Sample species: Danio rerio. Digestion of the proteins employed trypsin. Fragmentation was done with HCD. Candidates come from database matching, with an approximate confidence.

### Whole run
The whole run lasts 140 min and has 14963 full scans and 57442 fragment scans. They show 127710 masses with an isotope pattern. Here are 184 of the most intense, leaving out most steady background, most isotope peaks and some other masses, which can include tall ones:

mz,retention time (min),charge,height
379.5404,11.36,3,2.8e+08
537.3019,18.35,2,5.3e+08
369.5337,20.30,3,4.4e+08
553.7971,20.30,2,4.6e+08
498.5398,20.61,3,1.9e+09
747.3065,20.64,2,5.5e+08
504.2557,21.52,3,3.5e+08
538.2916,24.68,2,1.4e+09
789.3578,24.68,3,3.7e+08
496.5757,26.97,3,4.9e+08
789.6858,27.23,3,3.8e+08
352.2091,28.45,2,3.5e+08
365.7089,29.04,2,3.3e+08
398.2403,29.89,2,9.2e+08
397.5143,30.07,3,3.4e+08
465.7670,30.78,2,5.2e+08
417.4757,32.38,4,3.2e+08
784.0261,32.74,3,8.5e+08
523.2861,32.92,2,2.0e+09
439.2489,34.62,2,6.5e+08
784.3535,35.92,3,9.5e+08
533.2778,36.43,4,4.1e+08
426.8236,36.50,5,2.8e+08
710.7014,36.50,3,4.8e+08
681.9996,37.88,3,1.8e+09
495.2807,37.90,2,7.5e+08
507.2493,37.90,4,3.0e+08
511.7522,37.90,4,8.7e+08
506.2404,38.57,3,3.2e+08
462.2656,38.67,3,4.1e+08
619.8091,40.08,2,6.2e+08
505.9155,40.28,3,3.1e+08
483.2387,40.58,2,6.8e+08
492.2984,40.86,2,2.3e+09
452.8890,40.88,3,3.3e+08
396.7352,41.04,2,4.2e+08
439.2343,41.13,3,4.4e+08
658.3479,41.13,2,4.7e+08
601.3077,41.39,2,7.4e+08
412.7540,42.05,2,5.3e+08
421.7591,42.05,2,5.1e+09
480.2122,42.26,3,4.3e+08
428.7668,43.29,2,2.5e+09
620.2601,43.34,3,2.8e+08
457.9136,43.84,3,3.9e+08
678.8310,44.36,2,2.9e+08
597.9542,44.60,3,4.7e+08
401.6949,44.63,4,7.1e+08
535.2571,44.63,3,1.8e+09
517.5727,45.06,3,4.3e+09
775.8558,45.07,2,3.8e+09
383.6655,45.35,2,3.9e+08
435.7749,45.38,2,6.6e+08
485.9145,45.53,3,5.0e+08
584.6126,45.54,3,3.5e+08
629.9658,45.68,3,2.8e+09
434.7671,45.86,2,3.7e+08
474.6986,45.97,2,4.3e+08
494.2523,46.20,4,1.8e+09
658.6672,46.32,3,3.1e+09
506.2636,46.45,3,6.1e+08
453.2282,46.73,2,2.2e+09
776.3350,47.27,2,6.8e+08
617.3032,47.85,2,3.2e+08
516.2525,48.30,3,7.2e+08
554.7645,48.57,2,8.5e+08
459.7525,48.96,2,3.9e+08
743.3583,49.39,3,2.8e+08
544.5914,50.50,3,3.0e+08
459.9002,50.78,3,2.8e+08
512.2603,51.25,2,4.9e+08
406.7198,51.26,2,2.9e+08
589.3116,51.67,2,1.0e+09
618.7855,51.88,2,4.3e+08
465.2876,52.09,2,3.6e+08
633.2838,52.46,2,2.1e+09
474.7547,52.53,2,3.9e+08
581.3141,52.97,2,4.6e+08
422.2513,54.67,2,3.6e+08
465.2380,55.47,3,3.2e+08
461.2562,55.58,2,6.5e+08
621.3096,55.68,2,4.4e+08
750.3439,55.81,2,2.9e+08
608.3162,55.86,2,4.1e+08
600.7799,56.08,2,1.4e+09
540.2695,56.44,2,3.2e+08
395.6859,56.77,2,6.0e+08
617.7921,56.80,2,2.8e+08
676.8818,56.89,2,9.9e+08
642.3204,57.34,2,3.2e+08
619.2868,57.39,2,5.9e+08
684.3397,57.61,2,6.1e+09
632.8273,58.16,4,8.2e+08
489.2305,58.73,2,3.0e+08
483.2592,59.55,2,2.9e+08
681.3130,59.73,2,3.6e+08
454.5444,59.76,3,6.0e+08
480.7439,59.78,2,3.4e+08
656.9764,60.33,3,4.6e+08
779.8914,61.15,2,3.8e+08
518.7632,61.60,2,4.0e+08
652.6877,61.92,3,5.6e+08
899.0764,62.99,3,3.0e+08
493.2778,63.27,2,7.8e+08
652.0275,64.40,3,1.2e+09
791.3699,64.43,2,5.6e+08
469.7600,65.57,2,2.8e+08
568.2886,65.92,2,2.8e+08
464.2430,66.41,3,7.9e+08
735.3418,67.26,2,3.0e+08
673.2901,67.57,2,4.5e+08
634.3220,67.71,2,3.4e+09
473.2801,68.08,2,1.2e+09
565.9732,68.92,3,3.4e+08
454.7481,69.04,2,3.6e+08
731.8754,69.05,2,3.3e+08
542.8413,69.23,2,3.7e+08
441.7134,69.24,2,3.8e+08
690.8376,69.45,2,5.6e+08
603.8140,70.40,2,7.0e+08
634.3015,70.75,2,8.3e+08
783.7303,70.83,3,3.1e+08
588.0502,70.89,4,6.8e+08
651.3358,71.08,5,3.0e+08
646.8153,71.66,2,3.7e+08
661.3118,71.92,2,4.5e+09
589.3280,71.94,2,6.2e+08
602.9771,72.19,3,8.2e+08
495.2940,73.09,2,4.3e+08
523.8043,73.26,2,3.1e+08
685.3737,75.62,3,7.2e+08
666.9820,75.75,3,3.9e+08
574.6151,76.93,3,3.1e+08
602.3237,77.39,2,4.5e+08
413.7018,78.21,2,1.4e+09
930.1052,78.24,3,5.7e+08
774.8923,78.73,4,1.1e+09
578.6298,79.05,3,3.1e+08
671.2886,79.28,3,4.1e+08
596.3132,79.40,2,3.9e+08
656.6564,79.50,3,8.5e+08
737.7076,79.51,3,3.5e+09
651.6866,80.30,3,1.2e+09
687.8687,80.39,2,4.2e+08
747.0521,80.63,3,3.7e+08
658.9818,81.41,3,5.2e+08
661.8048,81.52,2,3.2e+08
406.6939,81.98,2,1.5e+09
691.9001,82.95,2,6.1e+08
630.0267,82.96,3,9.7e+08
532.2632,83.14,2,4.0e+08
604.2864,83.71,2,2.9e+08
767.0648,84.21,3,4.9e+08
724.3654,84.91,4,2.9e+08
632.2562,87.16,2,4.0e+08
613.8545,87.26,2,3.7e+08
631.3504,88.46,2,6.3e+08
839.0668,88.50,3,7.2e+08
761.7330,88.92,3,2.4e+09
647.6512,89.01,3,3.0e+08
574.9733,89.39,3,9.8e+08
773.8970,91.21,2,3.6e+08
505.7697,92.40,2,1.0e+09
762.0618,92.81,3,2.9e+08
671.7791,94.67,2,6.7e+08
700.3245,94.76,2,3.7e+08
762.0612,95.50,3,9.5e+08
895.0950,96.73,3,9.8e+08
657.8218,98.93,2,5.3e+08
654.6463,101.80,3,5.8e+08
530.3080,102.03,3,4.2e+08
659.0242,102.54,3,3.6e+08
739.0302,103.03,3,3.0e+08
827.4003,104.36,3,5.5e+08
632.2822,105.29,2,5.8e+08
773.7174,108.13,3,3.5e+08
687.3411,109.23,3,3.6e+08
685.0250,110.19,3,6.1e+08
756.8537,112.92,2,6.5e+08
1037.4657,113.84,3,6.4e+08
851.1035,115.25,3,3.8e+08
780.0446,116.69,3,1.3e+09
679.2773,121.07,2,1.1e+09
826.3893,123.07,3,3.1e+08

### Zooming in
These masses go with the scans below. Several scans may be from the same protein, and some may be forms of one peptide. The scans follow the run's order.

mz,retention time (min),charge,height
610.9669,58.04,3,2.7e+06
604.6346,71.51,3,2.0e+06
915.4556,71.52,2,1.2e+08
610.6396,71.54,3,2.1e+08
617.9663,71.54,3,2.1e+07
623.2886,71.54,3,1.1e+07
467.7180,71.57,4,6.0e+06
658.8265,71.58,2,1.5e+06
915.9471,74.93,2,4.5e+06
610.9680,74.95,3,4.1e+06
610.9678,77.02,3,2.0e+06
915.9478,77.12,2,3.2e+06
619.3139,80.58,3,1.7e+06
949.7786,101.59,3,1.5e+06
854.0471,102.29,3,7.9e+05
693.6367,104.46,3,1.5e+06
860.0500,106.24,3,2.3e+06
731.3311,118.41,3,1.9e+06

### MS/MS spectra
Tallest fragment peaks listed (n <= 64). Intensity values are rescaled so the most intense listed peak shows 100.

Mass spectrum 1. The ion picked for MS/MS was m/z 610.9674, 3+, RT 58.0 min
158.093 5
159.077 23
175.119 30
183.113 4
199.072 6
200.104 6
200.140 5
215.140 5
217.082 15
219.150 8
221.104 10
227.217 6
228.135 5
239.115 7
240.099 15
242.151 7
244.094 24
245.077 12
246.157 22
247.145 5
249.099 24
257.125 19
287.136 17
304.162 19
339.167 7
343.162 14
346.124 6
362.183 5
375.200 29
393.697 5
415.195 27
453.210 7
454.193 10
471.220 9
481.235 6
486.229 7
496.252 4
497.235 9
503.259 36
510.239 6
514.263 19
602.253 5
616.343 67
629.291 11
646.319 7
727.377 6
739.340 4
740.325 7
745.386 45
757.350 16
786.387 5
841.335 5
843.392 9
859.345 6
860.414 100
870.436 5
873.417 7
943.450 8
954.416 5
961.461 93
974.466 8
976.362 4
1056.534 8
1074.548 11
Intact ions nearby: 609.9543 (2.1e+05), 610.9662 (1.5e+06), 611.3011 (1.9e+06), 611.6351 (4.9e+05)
Fragment ions:
158.093: y1-NH3
159.077: b2
175.119: y1
199.072: int TN[+0.9840]-H2O
200.104: int AQ
200.140: int QV-CO
215.140: int LT
217.082: int TN[+0.9840]
228.135: int QV
242.151: int QL
244.094: int DQ
245.077: int N[+0.9840]E
257.125: int QQ
287.136: b3
304.162: y2
343.162: int QVD
346.124: int TN[+0.9840]E
375.200: y3
415.195: b4
471.220: int QQVD
481.235: y8^2
486.229: y4-NH3
496.252: b5-H2O
497.235: b5-NH3
503.259: y4
514.263: b5
616.343: y5
629.291: b6
727.377: y6-H2O
739.340: b7-H2O
740.325: b7-NH3
745.386: y6
757.350: b7
843.392: y7-NH3
860.414: y7
870.436: b8
943.450: y8-H2O
961.461: y8
1056.534: y9-H2O
1074.548: y9
Putative peptide: SAQQVDQLTN[+0.9840]ELQAER
Certainty: 99%
Protein: Myosin-11a isoform X1 (myh11a, A0A8M9QFE6)

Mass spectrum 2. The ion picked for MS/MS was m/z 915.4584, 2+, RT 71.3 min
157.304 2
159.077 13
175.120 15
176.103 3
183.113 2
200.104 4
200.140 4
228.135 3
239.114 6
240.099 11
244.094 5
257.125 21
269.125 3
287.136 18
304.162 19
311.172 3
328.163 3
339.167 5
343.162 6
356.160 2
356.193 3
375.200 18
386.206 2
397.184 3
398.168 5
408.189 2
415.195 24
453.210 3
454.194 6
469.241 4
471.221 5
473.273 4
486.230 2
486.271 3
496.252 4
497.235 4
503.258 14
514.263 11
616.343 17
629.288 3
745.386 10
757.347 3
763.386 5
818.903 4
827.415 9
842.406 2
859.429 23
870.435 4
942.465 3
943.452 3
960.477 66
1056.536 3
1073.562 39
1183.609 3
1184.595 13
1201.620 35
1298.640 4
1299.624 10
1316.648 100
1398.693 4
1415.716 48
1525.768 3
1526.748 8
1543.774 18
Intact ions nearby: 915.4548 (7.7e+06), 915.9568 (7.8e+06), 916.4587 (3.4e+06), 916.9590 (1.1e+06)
Against scan 1, the neutral mass is about 0.98 Da lighter. Shared peaks include that scan's b7, b8, y1, y2, y3, y4, y5 and y6. Moved by the same mass: scan 1's y7 to 859.429, y8 to 960.477, y9 to 1073.562.
Fragment ions:
159.077: b2
175.120: y1
200.104: int AQ
200.140: int QV-CO
228.135: int QV
244.094: int DQ
257.125: int QQ
269.125: b3-H2O
287.136: b3
304.162: y2
328.163: int AQQ
343.162: int QVD
356.193: int QQV
375.200: y3
397.184: b4-H2O
398.168: b4-NH3
415.195: b4
471.221: int QQVD
486.230: y4-NH3
486.271: a5
496.252: b5-H2O
497.235: b5-NH3
503.258: y4
514.263: b5
616.343: y5
629.288: b6
745.386: y6
757.347: b7
763.386: y13-H2O^2
827.415: y14-H2O^2
842.406: y7-NH3
859.429: y7
870.435: b8
942.465: y8-H2O
943.452: y8-NH3
960.477: y8
1056.536: y9-NH3
1073.562: y9
1183.609: y10-H2O
1184.595: y10-NH3
1201.620: y10
1298.640: y11-H2O
1299.624: y11-NH3
1316.648: y11
1398.693: y12-NH3
1415.716: y12
1525.768: y13-H2O
1526.748: b14
1543.774: y13
Putative peptide: SAQQVDQLTNELQAER
Certainty: 99%
Protein: Myosin-11a isoform X1 (myh11a, A0A8M9QFE6)

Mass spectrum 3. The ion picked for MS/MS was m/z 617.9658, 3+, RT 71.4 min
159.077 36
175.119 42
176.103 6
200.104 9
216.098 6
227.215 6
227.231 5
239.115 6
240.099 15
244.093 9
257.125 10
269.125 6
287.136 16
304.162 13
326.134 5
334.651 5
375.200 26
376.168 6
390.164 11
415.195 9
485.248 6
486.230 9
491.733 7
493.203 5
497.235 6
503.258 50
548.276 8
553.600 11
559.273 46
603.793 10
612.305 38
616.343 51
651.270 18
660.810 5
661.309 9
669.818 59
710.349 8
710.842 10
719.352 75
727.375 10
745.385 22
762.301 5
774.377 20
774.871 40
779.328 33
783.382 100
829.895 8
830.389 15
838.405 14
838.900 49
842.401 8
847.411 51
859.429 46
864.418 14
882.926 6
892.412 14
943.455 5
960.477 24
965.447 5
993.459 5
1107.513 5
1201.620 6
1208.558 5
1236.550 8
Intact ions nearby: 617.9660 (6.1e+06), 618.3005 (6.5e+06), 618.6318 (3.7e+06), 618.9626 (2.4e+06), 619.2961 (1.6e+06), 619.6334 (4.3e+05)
Compared with scan 2, this peptide measures about 21.97 Da heavier. Shared peaks include that scan's y2, y3, y4, y5, y6, y7, y8 and y10. Shifted by that mass: scan 2's b6 to 651.270, b7 to 779.328, b8 to 892.412.
Fragment ions:
159.077: b2
175.119: y1
200.104: int AQ
216.098: int TN
244.093: int NE
257.125: int QQ
269.125: b3-H2O
287.136: b3
304.162: y2
375.200: y3
415.195: b4
485.248: y4-H2O
486.230: y4-NH3
493.203: int QQVD[+21.9819]
497.235: b5-NH3
503.258: y4
616.343: y5
651.270: b6
660.810: y11-H2O^2
661.309: y11-NH3^2
669.818: y11^2
710.349: y12-H2O^2
710.842: y12-NH3^2
719.352: y12^2
727.375: y6-H2O
745.385: y6
762.301: b7-NH3
774.377: y13-H2O^2
774.871: y13-NH3^2
779.328: b7
783.382: y13^2
838.405: y14-H2O^2
838.900: y14-NH3^2
842.401: y7-NH3
847.411: y14^2
859.429: y7
864.418: a8
882.926: y15^2
892.412: b8
943.455: y8-NH3
960.477: y8
993.459: b9
1107.513: b10
1201.620: y10
1208.558: a11
1236.550: b11
Putative peptide: SAQQVDQLTNELQAER with a sodium ion in place of a proton (+21.982 Da); the site is not settled
Certainty: 90%
Protein: Myosin-11a isoform X1 (myh11a, A0A8M9QFE6)

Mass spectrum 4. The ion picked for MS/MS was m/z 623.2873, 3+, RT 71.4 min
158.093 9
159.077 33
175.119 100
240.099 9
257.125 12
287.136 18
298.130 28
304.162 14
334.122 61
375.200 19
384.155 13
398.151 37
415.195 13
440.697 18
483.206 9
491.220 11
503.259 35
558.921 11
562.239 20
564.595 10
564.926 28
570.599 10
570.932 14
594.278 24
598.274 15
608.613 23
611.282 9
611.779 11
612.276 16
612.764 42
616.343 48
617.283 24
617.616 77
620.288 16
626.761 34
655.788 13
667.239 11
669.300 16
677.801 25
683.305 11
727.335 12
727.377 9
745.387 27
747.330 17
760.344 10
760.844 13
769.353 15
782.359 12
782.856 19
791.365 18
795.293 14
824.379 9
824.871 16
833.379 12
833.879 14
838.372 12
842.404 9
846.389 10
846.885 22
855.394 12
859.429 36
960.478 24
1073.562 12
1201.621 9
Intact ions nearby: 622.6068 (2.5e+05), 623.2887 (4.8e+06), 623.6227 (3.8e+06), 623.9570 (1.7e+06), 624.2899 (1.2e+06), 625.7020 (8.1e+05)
Relative to scan 2, the neutral mass is about 37.94 Da heavier. Recurring here: that scan's y3, y4, y5, y6, y7, y8, y9 and y10. Moved by the same mass: scan 2's b6 to 667.239, b7 to 795.293.
Fragment ions:
158.093: y1-NH3
159.077: b2
175.119: y1
257.125: int QQ
287.136: b3
304.162: y2
375.200: y3
415.195: b4
503.259: y4
570.599: y14^3
570.932: y14^3 M+1
594.278: y15^3
616.343: y5
617.283: p-H2O^3
617.616: p-NH3^3
667.239: b6
677.801: y11^2
727.335: y12^2
727.377: y6-H2O
745.387: y6
782.359: y13-H2O^2
782.856: y13-NH3^2
791.365: y13^2
795.293: b7
842.404: y7-NH3
846.389: y14-H2O^2
846.885: y14-NH3^2
855.394: y14^2
859.429: y7
960.478: y8
1073.562: y9
1201.621: y10
Putative peptide: SAQQVDQLTNELQAER with a calcium ion in place of two protons (+37.947 Da) (unlocalised)
Certainty: 90%
Protein: Myosin-11a isoform X1 (myh11a, A0A8M9QFE6)

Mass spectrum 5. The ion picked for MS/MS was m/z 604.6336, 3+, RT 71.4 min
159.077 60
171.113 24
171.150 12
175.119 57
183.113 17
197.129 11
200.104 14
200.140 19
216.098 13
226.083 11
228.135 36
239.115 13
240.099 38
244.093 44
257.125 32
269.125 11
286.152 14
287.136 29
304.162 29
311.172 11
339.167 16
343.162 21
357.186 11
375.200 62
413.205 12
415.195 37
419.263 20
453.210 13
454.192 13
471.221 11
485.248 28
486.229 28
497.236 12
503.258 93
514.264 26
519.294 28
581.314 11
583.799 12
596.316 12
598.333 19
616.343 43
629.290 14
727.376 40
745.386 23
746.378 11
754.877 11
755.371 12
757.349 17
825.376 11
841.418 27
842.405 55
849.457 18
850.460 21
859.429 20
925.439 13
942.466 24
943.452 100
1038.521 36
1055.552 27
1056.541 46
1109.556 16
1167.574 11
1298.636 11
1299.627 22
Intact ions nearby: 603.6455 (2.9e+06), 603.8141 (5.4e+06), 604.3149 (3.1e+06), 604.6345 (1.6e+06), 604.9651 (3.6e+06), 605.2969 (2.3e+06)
Fragment ions: nothing assigned
Putative peptide: unidentified

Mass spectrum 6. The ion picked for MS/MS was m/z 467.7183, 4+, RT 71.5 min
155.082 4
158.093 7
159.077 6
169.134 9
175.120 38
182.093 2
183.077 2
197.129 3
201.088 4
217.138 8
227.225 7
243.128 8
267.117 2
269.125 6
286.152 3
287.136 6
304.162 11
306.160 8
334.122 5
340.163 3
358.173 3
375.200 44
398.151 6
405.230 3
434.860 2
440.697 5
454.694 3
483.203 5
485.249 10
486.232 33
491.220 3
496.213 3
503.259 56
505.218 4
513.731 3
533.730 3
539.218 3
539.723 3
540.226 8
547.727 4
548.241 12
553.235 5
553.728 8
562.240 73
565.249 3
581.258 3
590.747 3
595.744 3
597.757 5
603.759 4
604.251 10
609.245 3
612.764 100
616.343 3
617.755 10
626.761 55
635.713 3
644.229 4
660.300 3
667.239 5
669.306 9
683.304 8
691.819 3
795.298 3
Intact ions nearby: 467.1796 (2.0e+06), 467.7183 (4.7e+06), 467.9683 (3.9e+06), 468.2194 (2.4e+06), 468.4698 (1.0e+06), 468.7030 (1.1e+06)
The same neutral mass as scan 4, at another charge and at about the same time. Recurring here: scan 4's b3, b6, b7, y1, y2, y3, y4 and y5.
Fragment ions:
158.093: y1-NH3
159.077: b2
175.120: y1
243.128: y4-H2O^2
269.125: b3-H2O
286.152: y2-H2O
287.136: b3
304.162: y2
358.173: y3-NH3
375.200: y3
485.249: y4-H2O
486.232: y4-NH3
503.259: y4
616.343: y5
667.239: b6
795.298: b7
Putative peptide: SAQQVDQLTNELQAER + a calcium ion in place of two protons (+37.947 Da) (site open)
Certainty: 90%
Protein: Myosin-11a isoform X1 (myh11a, A0A8M9QFE6)

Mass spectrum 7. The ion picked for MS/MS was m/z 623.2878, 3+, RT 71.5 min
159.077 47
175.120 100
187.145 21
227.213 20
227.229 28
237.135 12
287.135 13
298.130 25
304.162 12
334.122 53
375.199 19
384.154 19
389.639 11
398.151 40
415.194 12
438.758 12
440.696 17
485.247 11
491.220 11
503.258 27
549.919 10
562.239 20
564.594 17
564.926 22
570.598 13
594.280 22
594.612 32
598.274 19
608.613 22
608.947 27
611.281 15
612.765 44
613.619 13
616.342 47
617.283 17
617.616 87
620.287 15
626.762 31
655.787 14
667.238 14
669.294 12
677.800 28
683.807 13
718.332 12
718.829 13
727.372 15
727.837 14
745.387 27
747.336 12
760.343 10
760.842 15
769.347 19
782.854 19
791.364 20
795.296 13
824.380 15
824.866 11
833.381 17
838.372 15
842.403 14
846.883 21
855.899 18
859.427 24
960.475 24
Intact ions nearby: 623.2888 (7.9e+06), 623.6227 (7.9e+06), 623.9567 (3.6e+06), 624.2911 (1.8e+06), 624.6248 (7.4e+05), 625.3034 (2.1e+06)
The same precursor as scan 4 and at about the same time. The peaks in common include scan 4's y5, y6, y7, y8, y11^2, y13^2, y14^3 and y15^3.
Fragment ions:
159.077: b2
175.120: y1
287.135: b3
304.162: y2
375.199: y3
415.194: b4
485.247: y4-H2O
503.258: y4
570.598: y14^3
594.280: y15^3
594.612: y15^3 M+1
616.342: y5
617.283: p-H2O^3
617.616: p-NH3^3
667.238: b6
677.800: y11^2
718.332: y12-H2O^2
718.829: y12-H2O^2 M+1
727.372: y6-H2O
745.387: y6
782.854: y13-NH3^2
791.364: y13^2
795.296: b7
842.403: y7-NH3
846.883: y14-NH3^2
859.427: y7
960.475: y8
Putative peptide: SAQQVDQLTNELQAER with a calcium ion in place of two protons (+37.947 Da) (unlocalised)
Certainty: 90%
Protein: Myosin-11a isoform X1 (myh11a, A0A8M9QFE6)

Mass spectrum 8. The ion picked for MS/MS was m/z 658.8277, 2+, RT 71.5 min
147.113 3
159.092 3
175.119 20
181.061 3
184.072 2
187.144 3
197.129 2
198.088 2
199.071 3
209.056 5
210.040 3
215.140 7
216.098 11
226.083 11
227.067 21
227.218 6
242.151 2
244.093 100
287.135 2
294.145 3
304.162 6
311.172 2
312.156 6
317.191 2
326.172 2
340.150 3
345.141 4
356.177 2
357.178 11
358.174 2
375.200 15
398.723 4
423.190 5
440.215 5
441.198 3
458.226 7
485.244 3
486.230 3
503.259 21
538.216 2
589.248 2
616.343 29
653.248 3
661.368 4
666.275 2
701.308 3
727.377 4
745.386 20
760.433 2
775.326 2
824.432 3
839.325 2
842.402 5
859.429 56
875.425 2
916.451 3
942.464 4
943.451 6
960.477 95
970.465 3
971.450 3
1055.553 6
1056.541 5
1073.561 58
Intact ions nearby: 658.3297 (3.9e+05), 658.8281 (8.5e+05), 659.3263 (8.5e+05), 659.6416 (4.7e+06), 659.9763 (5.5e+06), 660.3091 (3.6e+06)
Relative to scan 2, this peptide measures about 513.26 Da lighter. Recurring here: that scan's y2, y3, y4, y5, y6, y7, y8 and y9. Shifted by that mass: that scan's b7 to 244.093 (b2 here), b8 to 357.178 (b3 here).
Fragment ions:
175.119: y1
187.144: int LT-CO
197.129: int LT-H2O
215.140: int LT
216.098: a2
226.083: b2-H2O
227.067: b2-NH3
242.151: int QL
244.093: b2
287.135: y2-NH3
304.162: y2
340.150: b3-NH3
345.141: int TNE
357.178: b3
358.174: y3-NH3
375.200: y3
440.215: b4-H2O
441.198: b4-NH3
458.226: b4
485.244: y4-H2O
486.230: y4-NH3
503.259: y4
616.343: y5
701.308: b6
727.377: y6-H2O
745.386: y6
842.402: y7-NH3
859.429: y7
942.464: b8
943.451: y8-NH3
960.477: y8
1055.553: y9-H2O
1056.541: y9-NH3
1073.561: y9
Putative peptide: DQLTNELQAER
Certainty: 99%
Protein: Myosin-11a isoform X1 (myh11a, A0A8M9QFE6)

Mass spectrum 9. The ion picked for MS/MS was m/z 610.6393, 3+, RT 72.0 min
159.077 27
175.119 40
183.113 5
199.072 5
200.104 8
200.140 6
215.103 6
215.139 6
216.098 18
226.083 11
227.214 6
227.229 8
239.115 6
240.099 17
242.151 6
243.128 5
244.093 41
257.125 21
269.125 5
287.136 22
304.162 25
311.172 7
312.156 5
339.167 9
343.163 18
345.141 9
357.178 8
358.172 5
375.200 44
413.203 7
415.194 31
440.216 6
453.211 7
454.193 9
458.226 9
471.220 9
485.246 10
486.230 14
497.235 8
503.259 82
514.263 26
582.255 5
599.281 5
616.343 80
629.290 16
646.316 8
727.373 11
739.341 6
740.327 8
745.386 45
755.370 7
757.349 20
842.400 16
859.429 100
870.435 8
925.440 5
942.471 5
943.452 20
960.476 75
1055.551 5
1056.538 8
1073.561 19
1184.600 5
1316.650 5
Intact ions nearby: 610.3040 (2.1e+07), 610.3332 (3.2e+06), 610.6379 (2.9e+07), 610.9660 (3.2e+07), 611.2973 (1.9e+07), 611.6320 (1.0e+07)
Same neutral mass as scan 2, in a different charge state. Recurring here: that scan's y3, y4, y5, y6, y7, y8, y9 and y11.
Fragment ions:
159.077: b2
175.119: y1
200.104: int AQ
215.103: int VD
215.139: int LT
216.098: int TN
242.151: int QL
243.128: y4-H2O^2
244.093: int DQ
257.125: int QQ
269.125: b3-H2O
287.136: b3
304.162: y2
343.163: int QVD
345.141: int TNE
357.178: int DQL
358.172: y3-NH3
375.200: y3
415.194: b4
458.226: int DQLT
471.220: int QQVD
485.246: y4-H2O
486.230: y4-NH3
497.235: b5-NH3
503.259: y4
514.263: b5
616.343: y5
629.290: b6
727.373: y6-H2O
739.341: b7-H2O
740.327: b7-NH3
745.386: y6
757.349: b7
842.400: y7-NH3
859.429: y7
870.435: b8
942.471: y8-H2O
943.452: y8-NH3
960.476: y8
1055.551: y9-H2O
1056.538: y9-NH3
1073.561: y9
1184.600: y10-NH3
1316.650: y11
Putative peptide: SAQQVDQLTNELQAER
Certainty: 99%
Protein: Myosin-11a isoform X1 (myh11a, A0A8M9QFE6)

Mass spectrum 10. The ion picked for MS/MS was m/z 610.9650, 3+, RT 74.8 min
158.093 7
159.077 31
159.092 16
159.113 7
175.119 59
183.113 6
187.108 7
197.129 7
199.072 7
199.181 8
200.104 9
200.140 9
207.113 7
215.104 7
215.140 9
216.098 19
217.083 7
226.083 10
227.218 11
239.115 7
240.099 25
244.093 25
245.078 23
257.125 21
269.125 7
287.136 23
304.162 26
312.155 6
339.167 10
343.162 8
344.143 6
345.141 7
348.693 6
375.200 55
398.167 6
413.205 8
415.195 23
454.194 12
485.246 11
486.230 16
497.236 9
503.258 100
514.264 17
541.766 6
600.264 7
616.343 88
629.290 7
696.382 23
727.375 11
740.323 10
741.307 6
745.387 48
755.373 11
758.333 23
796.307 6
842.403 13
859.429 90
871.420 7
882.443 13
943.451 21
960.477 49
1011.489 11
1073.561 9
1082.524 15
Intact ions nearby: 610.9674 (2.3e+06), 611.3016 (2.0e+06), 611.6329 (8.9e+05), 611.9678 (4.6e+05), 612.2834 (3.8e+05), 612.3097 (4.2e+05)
The same precursor as scan 1, but 17 min later. A modification may sit on another residue here, which would move the fragments between the two sites. The peaks in common include that scan's b5, b6, y1, y2, y3, y4, y5 and y6.
Fragment ions:
158.093: y1-NH3
159.077: b2
175.119: y1
187.108: int VD-CO
197.129: int LT-H2O
200.104: int AQ
215.104: int VD
215.140: int LT
216.098: int TN
217.083: int DQ[+0.9840]-CO
226.083: int NE-H2O
244.093: int NE
245.078: int DQ[+0.9840]
257.125: int QQ
269.125: b3-H2O
287.136: b3
304.162: y2
343.162: int QVD
344.143: int VDQ[+0.9840]
345.141: int TNE
375.200: y3
398.167: b4-NH3
415.195: b4
485.246: y4-H2O
486.230: y4-NH3
497.236: b5-NH3
503.258: y4
514.264: b5
616.343: y5
629.290: b6
727.375: y6-H2O
740.323: b7-H2O
741.307: b7-NH3
745.387: y6
758.333: b7
842.403: y7-NH3
859.429: y7
871.420: b8
943.451: y8-NH3
960.477: y8
1073.561: y9
Putative peptide: SAQQVDQ[+0.9840]LTNELQAER
Certainty: 98%
Protein: Myosin-11a isoform X1 (myh11a, A0A8M9QFE6)

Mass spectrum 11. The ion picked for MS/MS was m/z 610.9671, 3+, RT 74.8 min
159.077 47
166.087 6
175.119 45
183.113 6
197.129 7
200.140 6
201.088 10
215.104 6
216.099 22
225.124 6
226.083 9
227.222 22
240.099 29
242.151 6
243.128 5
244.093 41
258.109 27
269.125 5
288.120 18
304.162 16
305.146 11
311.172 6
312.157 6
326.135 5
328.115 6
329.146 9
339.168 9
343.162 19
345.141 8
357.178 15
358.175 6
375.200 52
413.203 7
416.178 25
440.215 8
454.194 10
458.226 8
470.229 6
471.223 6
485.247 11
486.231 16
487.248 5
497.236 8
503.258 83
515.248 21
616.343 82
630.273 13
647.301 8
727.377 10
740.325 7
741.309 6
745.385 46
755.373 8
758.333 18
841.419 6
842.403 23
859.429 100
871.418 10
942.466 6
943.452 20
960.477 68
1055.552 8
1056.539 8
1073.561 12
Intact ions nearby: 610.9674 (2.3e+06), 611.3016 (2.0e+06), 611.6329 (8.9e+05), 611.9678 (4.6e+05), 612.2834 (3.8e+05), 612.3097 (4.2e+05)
Same precursor as scan 1, but 17 min later. A modification may sit on another residue here, which would move the fragments between the two sites. The peaks in common include scan 1's b2, y1, y2, y3, y4, y5 and y6.
Fragment ions:
159.077: b2
175.119: y1
201.088: int AQ[+0.9840]
215.104: int VD
216.099: int TN
242.151: int QL
243.128: y4-H2O^2
244.093: int DQ
258.109: int Q[+0.9840]Q
288.120: b3
304.162: y2
329.146: int AQ[+0.9840]Q
343.162: int QVD
345.141: int TNE
357.178: int Q[+0.9840]QV
358.175: y3-NH3
375.200: y3
416.178: b4
458.226: int DQLT
471.223: int QVDQ
485.247: y4-H2O
486.231: y4-NH3
497.236: b5-H2O
503.258: y4
515.248: b5
616.343: y5
630.273: b6
727.377: y6-H2O
740.325: b7-H2O
741.309: b7-NH3
745.385: y6
758.333: b7
841.419: y7-H2O
842.403: y7-NH3
859.429: y7
871.418: b8
942.466: y8-H2O
943.452: y8-NH3
960.477: y8
1055.552: y9-H2O
1056.539: y9-NH3
1073.561: y9
Putative peptide: SAQ[+0.9840]QVDQLTNELQAER
Certainty: 85%
Other contenders: SAQQ[+0.9840]VDQLTNELQAER (confidence 10%)
Localization is not certain.
Protein: Myosin-11a isoform X1 (myh11a, A0A8M9QFE6)

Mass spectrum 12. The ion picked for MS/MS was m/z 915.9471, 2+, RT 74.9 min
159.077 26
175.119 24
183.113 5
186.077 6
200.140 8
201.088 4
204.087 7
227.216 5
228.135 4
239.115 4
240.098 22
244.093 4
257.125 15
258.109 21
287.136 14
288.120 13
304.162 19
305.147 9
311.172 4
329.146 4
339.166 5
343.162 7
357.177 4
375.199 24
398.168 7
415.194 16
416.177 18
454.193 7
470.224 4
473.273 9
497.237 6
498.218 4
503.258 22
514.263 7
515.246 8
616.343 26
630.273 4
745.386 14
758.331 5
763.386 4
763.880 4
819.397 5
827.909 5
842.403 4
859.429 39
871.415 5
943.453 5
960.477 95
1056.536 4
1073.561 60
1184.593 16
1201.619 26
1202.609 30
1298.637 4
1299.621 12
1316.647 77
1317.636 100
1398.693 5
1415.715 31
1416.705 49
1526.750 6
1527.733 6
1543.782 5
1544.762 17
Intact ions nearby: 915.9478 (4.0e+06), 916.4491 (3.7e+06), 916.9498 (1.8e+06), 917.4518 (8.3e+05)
The same neutral mass as scan 11, at another charge and at about the same time. Shared peaks include scan 11's y2, y3, y4, y5, y6, y7, y8 and y9.
Fragment ions:
159.077: b2
175.119: y1
200.140: int QV-CO
201.088: int AQ[+0.9840]
228.135: int QV
244.093: int DQ
258.109: int Q[+0.9840]Q
287.136: y2-NH3
288.120: b3
304.162: y2
329.146: int AQ[+0.9840]Q
343.162: int QVD
357.177: int Q[+0.9840]QV
375.199: y3
398.168: b4-H2O
416.177: b4
497.237: b5-H2O
498.218: b5-NH3
503.258: y4
515.246: b5
616.343: y5
630.273: b6
745.386: y6
758.331: b7
763.386: y13-H2O^2
763.880: y13-NH3^2
827.909: y14-H2O^2
842.403: y7-NH3
859.429: y7
871.415: b8
943.453: y8-NH3
960.477: y8
1056.536: y9-NH3
1073.561: y9
1184.593: y10-NH3
1201.619: y10
1298.637: y11-H2O
1299.621: y11-NH3
1316.647: y11
1398.693: y12-NH3
1415.715: y12
1526.750: y13-NH3
1527.733: b14
1543.782: y13
Putative peptide: SAQ[+0.9840]QVDQLTNELQAER
Certainty: 75%
Other contenders: SAQQ[+0.9840]VDQLTNELQAER (confidence 25%)
Localization is not certain.
Protein: Myosin-11a isoform X1 (myh11a, A0A8M9QFE6)

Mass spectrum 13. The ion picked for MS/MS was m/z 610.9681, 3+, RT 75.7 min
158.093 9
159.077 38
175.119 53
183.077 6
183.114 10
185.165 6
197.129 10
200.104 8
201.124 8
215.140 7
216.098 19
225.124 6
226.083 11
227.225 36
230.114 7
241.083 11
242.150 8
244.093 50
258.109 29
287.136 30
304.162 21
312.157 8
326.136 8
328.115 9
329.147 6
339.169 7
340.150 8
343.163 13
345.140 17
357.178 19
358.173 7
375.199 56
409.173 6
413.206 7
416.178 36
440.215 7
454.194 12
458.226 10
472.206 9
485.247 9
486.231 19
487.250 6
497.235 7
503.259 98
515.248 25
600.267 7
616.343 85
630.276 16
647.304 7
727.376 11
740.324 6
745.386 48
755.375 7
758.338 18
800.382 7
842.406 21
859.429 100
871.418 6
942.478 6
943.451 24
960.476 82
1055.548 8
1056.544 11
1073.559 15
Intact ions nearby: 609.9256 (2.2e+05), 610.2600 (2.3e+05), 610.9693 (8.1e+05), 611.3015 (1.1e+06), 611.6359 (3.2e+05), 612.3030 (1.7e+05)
Same precursor as scan 1, but 18 min later. A modification may sit on another residue here, which would move the fragments between the two sites. Recurring here: scan 1's b2, b3, y1, y2, y3, y4, y5 and y6.
Fragment ions:
158.093: y1-NH3
159.077: b2
175.119: y1
197.129: int LT-H2O
200.104: int AQ
215.140: int LT
216.098: int TN
230.114: int QQ[+0.9840]-CO
242.150: int QL
244.093: int DQ
258.109: int QQ[+0.9840]
287.136: b3
304.162: y2
329.147: int AQQ[+0.9840]
343.163: int VDQ
345.140: int TNE
357.178: int QQ[+0.9840]V
358.173: y3-NH3
375.199: y3
416.178: b4
458.226: int DQLT
472.206: int QQ[+0.9840]VD
485.247: y4-H2O
486.231: y4-NH3
487.250: a5
497.235: b5-H2O
503.259: y4
515.248: b5
616.343: y5
630.276: b6
727.376: y6-H2O
740.324: b7-H2O
745.386: y6
758.338: b7
842.406: y7-NH3
859.429: y7
871.418: b8
943.451: y8-NH3
960.476: y8
1055.548: y9-H2O
1056.544: y9-NH3
1073.559: y9
Putative peptide: SAQQ[+0.9840]VDQLTNELQAER
Certainty: 85%
Other contenders: SAQ[+0.9840]QVDQLTNELQAER (confidence 10%)
Localization is not certain.
Protein: Myosin-11a isoform X1 (myh11a, A0A8M9QFE6)

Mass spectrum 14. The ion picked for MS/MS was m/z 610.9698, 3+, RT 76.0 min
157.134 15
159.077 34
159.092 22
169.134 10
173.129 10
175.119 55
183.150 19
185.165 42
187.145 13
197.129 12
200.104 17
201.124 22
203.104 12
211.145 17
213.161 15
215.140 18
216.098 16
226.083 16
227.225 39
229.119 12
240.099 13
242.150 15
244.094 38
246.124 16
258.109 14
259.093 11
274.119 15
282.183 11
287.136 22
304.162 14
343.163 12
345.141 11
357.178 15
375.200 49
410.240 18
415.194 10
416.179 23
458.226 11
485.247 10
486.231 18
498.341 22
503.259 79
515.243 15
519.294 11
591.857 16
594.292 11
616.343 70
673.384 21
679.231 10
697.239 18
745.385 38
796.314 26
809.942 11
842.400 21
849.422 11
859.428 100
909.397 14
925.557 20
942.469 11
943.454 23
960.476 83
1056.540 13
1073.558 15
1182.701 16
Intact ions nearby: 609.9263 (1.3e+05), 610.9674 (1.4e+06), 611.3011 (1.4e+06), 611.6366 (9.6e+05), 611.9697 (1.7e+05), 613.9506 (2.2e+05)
The same precursor as scan 13 and at about the same time. The peaks in common include that scan's y2, y3, y4, y5, y6, y7, y8 and y9.
Fragment ions:
159.077: b2
175.119: y1
187.145: int LT-CO
197.129: int LT-H2O
200.104: int AQ
201.124: int Q[+0.9840]V-CO
215.140: int LT
216.098: int TN
229.119: int Q[+0.9840]V
242.150: int QL
244.094: int DQ
258.109: int QQ[+0.9840]
287.136: b3
304.162: y2
343.163: int VDQ
345.141: int TNE
357.178: int QQ[+0.9840]V
375.200: y3
416.179: b4
458.226: int DQLT
485.247: y4-H2O
486.231: y4-NH3
503.259: y4
515.243: b5
616.343: y5
745.385: y6
842.400: y7-NH3
859.428: y7
942.469: y8-H2O
943.454: y8-NH3
960.476: y8
1056.540: y9-NH3
1073.558: y9
Putative peptide: SAQQ[+0.9840]VDQLTNELQAER
Certainty: 55%
Other contenders: SAQQVDQLTNELQAER at M+1 (confidence 30%); SAQQVDQ[+0.9840]LTNELQAER (confidence 10%); SAQ[+0.9840]QVDQLTNELQAER (confidence 5%)
Protein: Myosin-11a isoform X1 (myh11a, A0A8M9QFE6)

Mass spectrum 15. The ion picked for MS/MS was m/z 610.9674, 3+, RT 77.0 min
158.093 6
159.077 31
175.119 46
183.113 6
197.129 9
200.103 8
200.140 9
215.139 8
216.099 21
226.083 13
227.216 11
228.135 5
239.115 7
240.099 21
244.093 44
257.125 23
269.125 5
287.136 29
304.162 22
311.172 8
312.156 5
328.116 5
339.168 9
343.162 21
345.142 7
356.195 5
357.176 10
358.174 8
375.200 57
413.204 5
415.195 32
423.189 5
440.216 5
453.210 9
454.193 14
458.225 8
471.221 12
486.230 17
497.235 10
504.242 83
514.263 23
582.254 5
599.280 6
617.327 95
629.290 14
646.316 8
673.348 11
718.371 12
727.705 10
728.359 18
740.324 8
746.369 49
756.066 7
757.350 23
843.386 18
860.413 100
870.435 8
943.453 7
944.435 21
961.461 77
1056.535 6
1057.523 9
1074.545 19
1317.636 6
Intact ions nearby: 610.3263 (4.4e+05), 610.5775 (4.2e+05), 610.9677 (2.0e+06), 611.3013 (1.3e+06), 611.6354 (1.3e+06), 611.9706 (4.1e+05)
The same precursor as scan 1, but 19 min later. A modification may sit on another residue here, which would move the fragments between the two sites. The peaks in common include that scan's b7, b8, y1, y2, y3, y7, y8 and y9.
Fragment ions:
158.093: y1-NH3
159.077: b2
175.119: y1
197.129: int LT-H2O
200.103: int AQ
200.140: int QV-CO
215.139: int LT
216.099: int TN
228.135: int QV
244.093: int DQ
257.125: int QQ
269.125: b3-H2O
287.136: b3
304.162: y2
343.162: int QVD
345.142: int TNE
356.195: int QQV
357.176: int DQL
358.174: y3-NH3
375.200: y3
415.195: b4
458.225: int DQLT
471.221: int QQVD
486.230: y4-H2O
497.235: b5-NH3
504.242: y4
514.263: b5
617.327: y5
629.290: b6
728.359: y6-H2O
740.324: b7-NH3
746.369: y6
757.350: b7
843.386: y7-NH3
860.413: y7
870.435: b8
943.453: y8-H2O
944.435: y8-NH3
961.461: y8
1056.535: y9-H2O
1057.523: y9-NH3
1074.545: y9
1317.636: y11
Putative peptide: SAQQVDQLTNELQ[+0.9840]AER
Certainty: 99%
Protein: Myosin-11a isoform X1 (myh11a, A0A8M9QFE6)

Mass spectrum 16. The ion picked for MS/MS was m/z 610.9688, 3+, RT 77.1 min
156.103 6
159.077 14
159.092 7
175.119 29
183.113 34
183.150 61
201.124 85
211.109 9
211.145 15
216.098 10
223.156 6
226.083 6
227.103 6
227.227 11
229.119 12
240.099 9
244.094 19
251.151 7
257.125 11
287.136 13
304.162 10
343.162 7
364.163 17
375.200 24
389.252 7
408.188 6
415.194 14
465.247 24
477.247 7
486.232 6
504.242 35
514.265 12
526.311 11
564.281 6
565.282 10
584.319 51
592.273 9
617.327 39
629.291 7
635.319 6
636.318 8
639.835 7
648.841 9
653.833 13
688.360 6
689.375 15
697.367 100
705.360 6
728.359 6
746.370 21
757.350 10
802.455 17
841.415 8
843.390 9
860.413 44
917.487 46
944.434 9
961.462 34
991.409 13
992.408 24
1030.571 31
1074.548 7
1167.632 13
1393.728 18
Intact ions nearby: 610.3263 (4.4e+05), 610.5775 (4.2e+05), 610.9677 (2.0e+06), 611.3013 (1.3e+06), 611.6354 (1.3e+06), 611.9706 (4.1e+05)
The same precursor as scan 13. A modification may sit on another residue here, which would move the fragments between the two sites. The peaks in common include that scan's b2, b3, y1, y2 and y3.
Fragment ions:
159.077: b2
175.119: y1
287.136: b3
304.162: y2
343.162: int QVD
375.200: y3
415.194: b4
486.232: y4-H2O
504.242: y4
514.265: b5
617.327: y5
629.291: b6
728.359: y6-H2O
746.370: y6
757.350: b7
843.390: y7-NH3
860.413: y7
944.434: y8-NH3
961.462: y8
1074.548: y9
Putative peptide: SAQQVDQLTNELQ[+0.9840]AER
Certainty: 99%
Protein: Myosin-11a isoform X1 (myh11a, A0A8M9QFE6)

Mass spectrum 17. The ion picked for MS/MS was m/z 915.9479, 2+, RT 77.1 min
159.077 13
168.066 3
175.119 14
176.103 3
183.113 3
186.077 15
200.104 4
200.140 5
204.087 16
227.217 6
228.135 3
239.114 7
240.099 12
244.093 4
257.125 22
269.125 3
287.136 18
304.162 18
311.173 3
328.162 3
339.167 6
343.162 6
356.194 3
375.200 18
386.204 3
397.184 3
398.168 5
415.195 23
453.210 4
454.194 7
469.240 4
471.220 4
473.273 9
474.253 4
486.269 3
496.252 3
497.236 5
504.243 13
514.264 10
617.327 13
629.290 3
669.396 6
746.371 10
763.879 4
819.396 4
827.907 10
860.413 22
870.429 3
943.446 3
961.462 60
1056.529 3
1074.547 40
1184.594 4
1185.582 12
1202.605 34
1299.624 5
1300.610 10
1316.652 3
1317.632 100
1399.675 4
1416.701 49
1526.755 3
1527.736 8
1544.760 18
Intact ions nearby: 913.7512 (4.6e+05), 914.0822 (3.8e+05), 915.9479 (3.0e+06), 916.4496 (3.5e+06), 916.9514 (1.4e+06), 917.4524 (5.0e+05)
The same neutral mass as scan 1, at another charge, but 19 min later. A modification may sit on another residue here, which would move the fragments between the two sites. Recurring here: scan 1's b6, b8, y1, y2, y3, y7, y8 and y9.
Fragment ions:
159.077: b2
175.119: y1
200.104: int AQ
200.140: int QV-CO
228.135: int QV
244.093: int DQ
257.125: int QQ
269.125: b3-H2O
287.136: b3
304.162: y2
328.162: int AQQ
343.162: int QVD
356.194: int QQV
375.200: y3
397.184: b4-H2O
398.168: b4-NH3
415.195: b4
471.220: int QQVD
486.269: a5
496.252: b5-H2O
497.236: b5-NH3
504.243: y4
514.264: b5
617.327: y5
629.290: b6
746.371: y6
763.879: y13-H2O^2
827.907: y14-H2O^2
860.413: y7
870.429: b8
943.446: y8-H2O
961.462: y8
1056.529: y9-H2O
1074.547: y9
1184.594: y10-H2O
1185.582: y10-NH3
1202.605: y10
1299.624: y11-H2O
1300.610: y11-NH3
1317.632: y11
1399.675: y12-NH3
1416.701: y12
1526.755: y13-H2O
1527.736: b14
1544.760: y13
Putative peptide: SAQQVDQLTNELQ[+0.9840]AER
Certainty: 99%
Protein: Myosin-11a isoform X1 (myh11a, A0A8M9QFE6)

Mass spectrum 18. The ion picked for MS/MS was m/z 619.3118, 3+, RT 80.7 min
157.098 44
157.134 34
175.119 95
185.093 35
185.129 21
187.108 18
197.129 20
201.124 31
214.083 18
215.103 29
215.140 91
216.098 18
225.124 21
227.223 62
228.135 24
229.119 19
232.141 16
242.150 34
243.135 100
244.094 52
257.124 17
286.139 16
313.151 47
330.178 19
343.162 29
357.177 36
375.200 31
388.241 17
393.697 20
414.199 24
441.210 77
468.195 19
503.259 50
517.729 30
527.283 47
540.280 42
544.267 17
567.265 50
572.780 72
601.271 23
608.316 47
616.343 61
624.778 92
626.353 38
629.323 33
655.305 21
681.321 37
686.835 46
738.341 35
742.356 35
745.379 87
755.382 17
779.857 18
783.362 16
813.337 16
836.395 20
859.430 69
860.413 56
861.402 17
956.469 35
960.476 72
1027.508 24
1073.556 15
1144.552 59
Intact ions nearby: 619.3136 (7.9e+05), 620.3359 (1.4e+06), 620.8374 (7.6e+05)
Against scan 2, the neutral mass is about 26.01 Da heavier. Shared peaks include scan 2's y1, y3, y4, y5, y6, y7, y8 and y9. Moved by the same mass: that scan's b2 to 185.093, b3 to 313.151, b4 to 441.210, b5 to 540.280, b6 to 655.305.
Fragment ions:
157.098: a2
175.119: y1
185.093: b2
313.151: b3
343.162: int QVD
357.177: int DQL
375.200: y3
441.210: b4
503.259: y4
540.280: b5
616.343: y5
655.305: b6
745.379: y6
783.362: b7
859.430: y7
960.476: y8
1073.556: y9
Putative peptide: [+26.0157]-SAQQVDQLTNELQAER
Certainty: 85%
Other contenders: none of these (confidence 15%)
Protein: Myosin-11a isoform X1 (myh11a, A0A8M9QFE6)

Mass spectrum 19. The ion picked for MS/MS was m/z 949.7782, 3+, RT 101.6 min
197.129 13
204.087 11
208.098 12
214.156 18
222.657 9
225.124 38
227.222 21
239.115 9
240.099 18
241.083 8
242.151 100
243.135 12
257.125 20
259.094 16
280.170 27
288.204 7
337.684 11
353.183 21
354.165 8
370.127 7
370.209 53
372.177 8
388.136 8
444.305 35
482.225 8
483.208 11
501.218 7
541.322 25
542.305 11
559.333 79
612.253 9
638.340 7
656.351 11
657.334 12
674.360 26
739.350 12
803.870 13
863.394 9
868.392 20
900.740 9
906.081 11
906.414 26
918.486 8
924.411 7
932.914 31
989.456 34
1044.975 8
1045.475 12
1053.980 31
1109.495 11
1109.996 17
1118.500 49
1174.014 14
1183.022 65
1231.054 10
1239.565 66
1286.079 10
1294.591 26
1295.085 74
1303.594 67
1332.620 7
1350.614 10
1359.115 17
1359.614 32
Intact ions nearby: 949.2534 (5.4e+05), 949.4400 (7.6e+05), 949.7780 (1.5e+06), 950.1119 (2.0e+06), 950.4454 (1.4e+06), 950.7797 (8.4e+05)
Fragment ions:
214.156: a2
222.657: y3^2
225.124: b2-NH3
241.083: int EE-H2O
242.151: b2
243.135: int LE
257.125: int QQ
259.094: int EE
280.170: y4^2
288.204: y2
337.684: y5^2
353.183: b3-NH3
354.165: int LEE-H2O
370.127: int EEE-H2O
370.209: b3
372.177: int LEE
388.136: int EEE
444.305: y3
501.218: int LEEE
541.322: y4-H2O
542.305: y4-NH3
559.333: y4
656.351: y5-H2O
657.334: y5-NH3
674.360: y5
739.350: y12^2
803.870: y13^2
868.392: y14^2
918.486: y7
932.914: y15^2
989.456: y16^2
1044.975: y17-H2O^2
1045.475: y17-NH3^2
1053.980: y17^2
1109.495: y18-H2O^2
1109.996: y18-NH3^2
1118.500: y18^2
1174.014: y19-H2O^2
1183.022: y19^2
1231.054: y20-NH3^2
1239.565: y20^2
1294.591: y21-H2O^2
1295.085: y21-NH3^2
1303.594: y21^2
1332.620: y11-NH3
1359.115: y22-NH3^2
1359.614: y22-NH3^2 M+1
Putative peptide: IQQLEEELEEEQGNMEMLN[+0.9840]DRLR
Certainty: 99%
Protein: Myosin-11a isoform X1 (myh11a, A0A8M9QFE6)

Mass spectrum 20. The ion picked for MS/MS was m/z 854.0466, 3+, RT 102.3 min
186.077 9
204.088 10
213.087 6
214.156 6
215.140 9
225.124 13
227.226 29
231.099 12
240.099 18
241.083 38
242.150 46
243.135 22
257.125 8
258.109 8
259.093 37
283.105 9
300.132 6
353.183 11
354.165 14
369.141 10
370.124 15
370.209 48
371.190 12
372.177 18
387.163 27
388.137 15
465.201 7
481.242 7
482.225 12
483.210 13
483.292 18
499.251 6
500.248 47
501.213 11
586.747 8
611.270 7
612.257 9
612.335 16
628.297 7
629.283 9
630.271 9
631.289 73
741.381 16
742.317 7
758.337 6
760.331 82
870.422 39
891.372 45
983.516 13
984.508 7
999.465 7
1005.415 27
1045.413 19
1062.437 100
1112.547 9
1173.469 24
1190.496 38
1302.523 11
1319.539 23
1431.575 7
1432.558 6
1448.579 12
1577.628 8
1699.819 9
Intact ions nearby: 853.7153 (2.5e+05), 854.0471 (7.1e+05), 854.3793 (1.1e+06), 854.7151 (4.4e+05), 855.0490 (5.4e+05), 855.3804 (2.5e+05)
Against scan 19, the neutral mass is about 287.19 Da lighter. Recurring here: that scan's b2 and b3. Moved by the same mass: scan 19's y5 to 387.163 (y3 here), y7 to 631.289 (y5 here).
Fragment ions:
214.156: a2
215.140: int LE-CO
225.124: b2-NH3
231.099: int EE-CO
240.099: int EQ-H2O
241.083: int EE-H2O
242.150: b2
243.135: int LE
257.125: int QQ
258.109: int EQ
259.093: int EE
300.132: int QGN
353.183: b3-NH3
354.165: int LEE-H2O
370.124: int EEE-H2O
370.209: b3
372.177: int LEE
387.163: y3
388.137: int EEE
483.292: b4
499.251: int QQLE
500.248: y4
586.747: y10-H2O^2
612.335: b5
631.289: y5
741.381: b6
742.317: y6-H2O
760.331: y6
870.422: b7
891.372: y7
1005.415: y8
1045.413: y9-NH3
1062.437: y9
1112.547: b9
1173.469: y10-NH3
1190.496: y10
1302.523: y11-NH3
1319.539: y11
1448.579: y12
1577.628: y13
Putative peptide: IQQLEEELEEEQGNMEMLN[-17.0265]DR
Certainty: 70%
Other contenders: none of these (confidence 30%)
Protein: Myosin-11a isoform X1 (myh11a, A0A8M9QFE6), if the peptide is right

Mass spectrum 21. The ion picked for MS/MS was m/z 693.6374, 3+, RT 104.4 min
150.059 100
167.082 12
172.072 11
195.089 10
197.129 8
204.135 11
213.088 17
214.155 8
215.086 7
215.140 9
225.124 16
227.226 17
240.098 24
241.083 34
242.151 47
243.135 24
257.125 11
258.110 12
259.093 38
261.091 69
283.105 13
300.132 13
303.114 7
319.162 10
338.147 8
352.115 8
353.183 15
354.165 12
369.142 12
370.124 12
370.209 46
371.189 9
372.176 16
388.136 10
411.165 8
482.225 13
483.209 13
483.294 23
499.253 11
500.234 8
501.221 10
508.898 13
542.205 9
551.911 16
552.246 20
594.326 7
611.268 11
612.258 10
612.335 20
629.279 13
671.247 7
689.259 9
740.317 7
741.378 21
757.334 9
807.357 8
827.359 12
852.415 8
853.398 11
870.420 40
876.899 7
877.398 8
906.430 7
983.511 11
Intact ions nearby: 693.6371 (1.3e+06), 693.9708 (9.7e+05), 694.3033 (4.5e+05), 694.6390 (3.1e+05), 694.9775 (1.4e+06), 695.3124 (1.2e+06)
Compared with scan 19, the neutral mass is about 768.42 Da lighter. The peaks in common include scan 19's b2 and b3. Moved by the same mass: that scan's y7 to 150.059 (y1 here).
Fragment ions:
150.059: y1
172.072: int GN
214.155: a2
215.140: int LE-CO
225.124: b2-NH3
240.098: int EQ-H2O
241.083: int EE-H2O
242.151: b2
243.135: int LE
257.125: int QQ
258.110: int EQ
259.093: int EE
261.091: y2-H2O
300.132: int QGN
303.114: int GNM
353.183: b3-NH3
354.165: int LEE-H2O
370.124: int EEE-H2O
370.209: b3
372.176: int LEE
388.136: int EEE
483.294: b4
499.253: int QQLE
500.234: int QLEE
501.221: int LEEE
594.326: b5-H2O
612.335: b5
741.378: b6
852.415: b7-H2O
853.398: b7-NH3
870.420: b7
983.511: b8
Putative peptide: IQQLEEELEEEQGNMEM
Certainty: 99%
Protein: Myosin-11a isoform X1 (myh11a, A0A8M9QFE6)

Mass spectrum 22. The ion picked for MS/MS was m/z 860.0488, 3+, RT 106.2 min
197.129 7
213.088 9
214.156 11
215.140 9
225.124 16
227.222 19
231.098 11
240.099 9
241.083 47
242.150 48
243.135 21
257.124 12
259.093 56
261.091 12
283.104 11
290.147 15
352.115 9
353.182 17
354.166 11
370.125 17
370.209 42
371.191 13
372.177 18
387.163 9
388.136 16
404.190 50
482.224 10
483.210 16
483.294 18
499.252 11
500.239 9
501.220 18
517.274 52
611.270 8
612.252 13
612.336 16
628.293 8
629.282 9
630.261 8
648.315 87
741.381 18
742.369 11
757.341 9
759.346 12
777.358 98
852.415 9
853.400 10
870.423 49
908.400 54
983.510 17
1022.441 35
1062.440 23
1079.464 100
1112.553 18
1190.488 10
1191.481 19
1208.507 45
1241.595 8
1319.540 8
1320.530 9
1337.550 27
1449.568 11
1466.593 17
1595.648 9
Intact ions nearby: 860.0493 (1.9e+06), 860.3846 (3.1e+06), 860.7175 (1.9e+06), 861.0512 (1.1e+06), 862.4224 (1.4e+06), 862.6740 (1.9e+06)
Against scan 19, the neutral mass is about 269.19 Da lighter. Shared peaks include that scan's b2 and b3. Moved by the same mass: scan 19's y4 to 290.147 (y2 here).
Fragment ions:
214.156: a2
215.140: int LE-CO
225.124: b2-NH3
231.098: int EE-CO
241.083: int EE-H2O
242.150: b2
243.135: int LE
257.124: int QQ
259.093: int EE
261.091: int ME
290.147: y2
353.182: b3-NH3
354.166: int LEE-H2O
370.125: int EEE-H2O
370.209: b3
371.191: int QLE
372.177: int LEE
387.163: y3-NH3
388.136: int EEE
404.190: y3
483.294: b4
499.252: int QQLE
500.239: int QLEE
501.220: int LEEE
517.274: y4
612.336: b5
648.315: y5
741.381: b6
759.346: y6-H2O
777.358: y6
852.415: b7-H2O
853.400: b7-NH3
870.423: b7
908.400: y7
983.510: b8
1022.441: y8
1062.440: y9-NH3
1079.464: y9
1112.553: b9
1190.488: y10-H2O
1191.481: y10-NH3
1208.507: y10
1241.595: b10
1319.540: y11-H2O
1320.530: y11-NH3
1337.550: y11
1449.568: y12-NH3
1466.593: y12
1595.648: y13
Putative peptide: IQQLEEELEEEQ[+0.9840]GNMEMLNDR
Certainty: 99%
Protein: Myosin-11a isoform X1 (myh11a, A0A8M9QFE6)

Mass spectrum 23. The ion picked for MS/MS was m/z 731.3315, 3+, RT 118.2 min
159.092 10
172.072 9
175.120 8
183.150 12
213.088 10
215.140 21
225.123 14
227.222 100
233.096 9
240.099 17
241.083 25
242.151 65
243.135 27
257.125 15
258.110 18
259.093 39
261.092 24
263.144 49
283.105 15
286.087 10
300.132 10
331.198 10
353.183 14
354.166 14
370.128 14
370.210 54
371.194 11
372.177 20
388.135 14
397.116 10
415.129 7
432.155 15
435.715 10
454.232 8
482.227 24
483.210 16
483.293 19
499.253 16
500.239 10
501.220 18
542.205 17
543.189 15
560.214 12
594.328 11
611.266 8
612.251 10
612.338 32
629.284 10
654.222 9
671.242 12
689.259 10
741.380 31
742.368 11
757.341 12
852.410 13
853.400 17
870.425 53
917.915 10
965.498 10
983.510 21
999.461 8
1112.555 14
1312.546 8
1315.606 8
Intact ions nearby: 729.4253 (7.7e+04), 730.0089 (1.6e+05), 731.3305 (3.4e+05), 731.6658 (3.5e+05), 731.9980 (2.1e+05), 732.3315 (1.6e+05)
Relative to scan 21, the neutral mass is about 113.08 Da heavier. Recurring here: that scan's b2, b3, b4, b5, b6, b7 and b8. Moved by the same mass: scan 21's y1 to 263.144 (y2 here).
Fragment ions:
225.123: b2-NH3
242.151: b2
263.144: y2
300.132: int QGN
353.183: b3-NH3
354.166: int LEE-H2O
370.128: int EEE-H2O
370.210: b3
371.194: int QLE
372.177: int LEE
388.135: int EEE
432.155: int GNME
483.293: b4
499.253: int QQLE
500.239: int QLEE
501.220: int LEEE
594.328: b5-H2O
612.338: b5
741.380: b6
852.410: b7-H2O
853.400: b7-NH3
870.425: b7
965.498: b8-H2O
983.510: b8
1112.555: b9
Putative peptide: IQQLEEELEEEQGNMEML
Certainty: 99%
Protein: Myosin-11a isoform X1 (myh11a, A0A8M9QFE6)

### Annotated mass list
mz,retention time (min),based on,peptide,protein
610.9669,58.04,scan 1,SAQQVDQLTN[+0.9840]ELQAER,myh11a
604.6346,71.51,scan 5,unassigned,-
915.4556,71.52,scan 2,SAQQVDQLTNELQAER,myh11a
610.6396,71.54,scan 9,SAQQVDQLTNELQAER,myh11a
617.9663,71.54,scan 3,"SAQQVDQLTNELQAER and a sodium ion in place of a proton (+21.982 Da), position not fixed by the fragments",myh11a
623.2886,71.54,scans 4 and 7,SAQQVDQLTNELQAER + a calcium ion in place of two protons (+37.947 Da) (site open),myh11a
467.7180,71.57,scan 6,"SAQQVDQLTNELQAER and a calcium ion in place of two protons (+37.947 Da), position not fixed by the fragments",myh11a
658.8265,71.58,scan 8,DQLTNELQAER,myh11a
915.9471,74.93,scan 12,SAQ[+0.9840]QVDQLTNELQAER (site uncertain),myh11a
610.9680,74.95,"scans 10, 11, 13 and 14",SAQQVDQ[+0.9840]LTNELQAER,myh11a
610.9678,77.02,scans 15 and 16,SAQQVDQLTNELQ[+0.9840]AER,myh11a
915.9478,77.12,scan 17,SAQQVDQLTNELQ[+0.9840]AER,myh11a
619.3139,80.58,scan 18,[+26.0157]-SAQQVDQLTNELQAER,myh11a
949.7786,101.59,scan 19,IQQLEEELEEEQGNMEMLN[+0.9840]DRLR,myh11a
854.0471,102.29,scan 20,IQQLEEELEEEQGNMEMLN[-17.0265]DR (uncertain),"myh11a, if the peptide is right"
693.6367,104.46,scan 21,IQQLEEELEEEQGNMEM,myh11a
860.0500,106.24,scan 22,IQQLEEELEEEQ[+0.9840]GNMEMLNDR,myh11a
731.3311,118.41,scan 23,IQQLEEELEEEQGNMEML,myh11a

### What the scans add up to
- Scans 1, 2, 3, 4, 6, 7, 8, 9, 10, 11, 12, 13, 14, 15, 16, 17, 18, 19, 21, 22 and 23: 6 peptides of Myosin-11a isoform X1 (myh11a, A0A8M9QFE6). These scans cover residues 1745-1767 and 1769-1784 of its 1983 residues. Scan 20 may belong here too.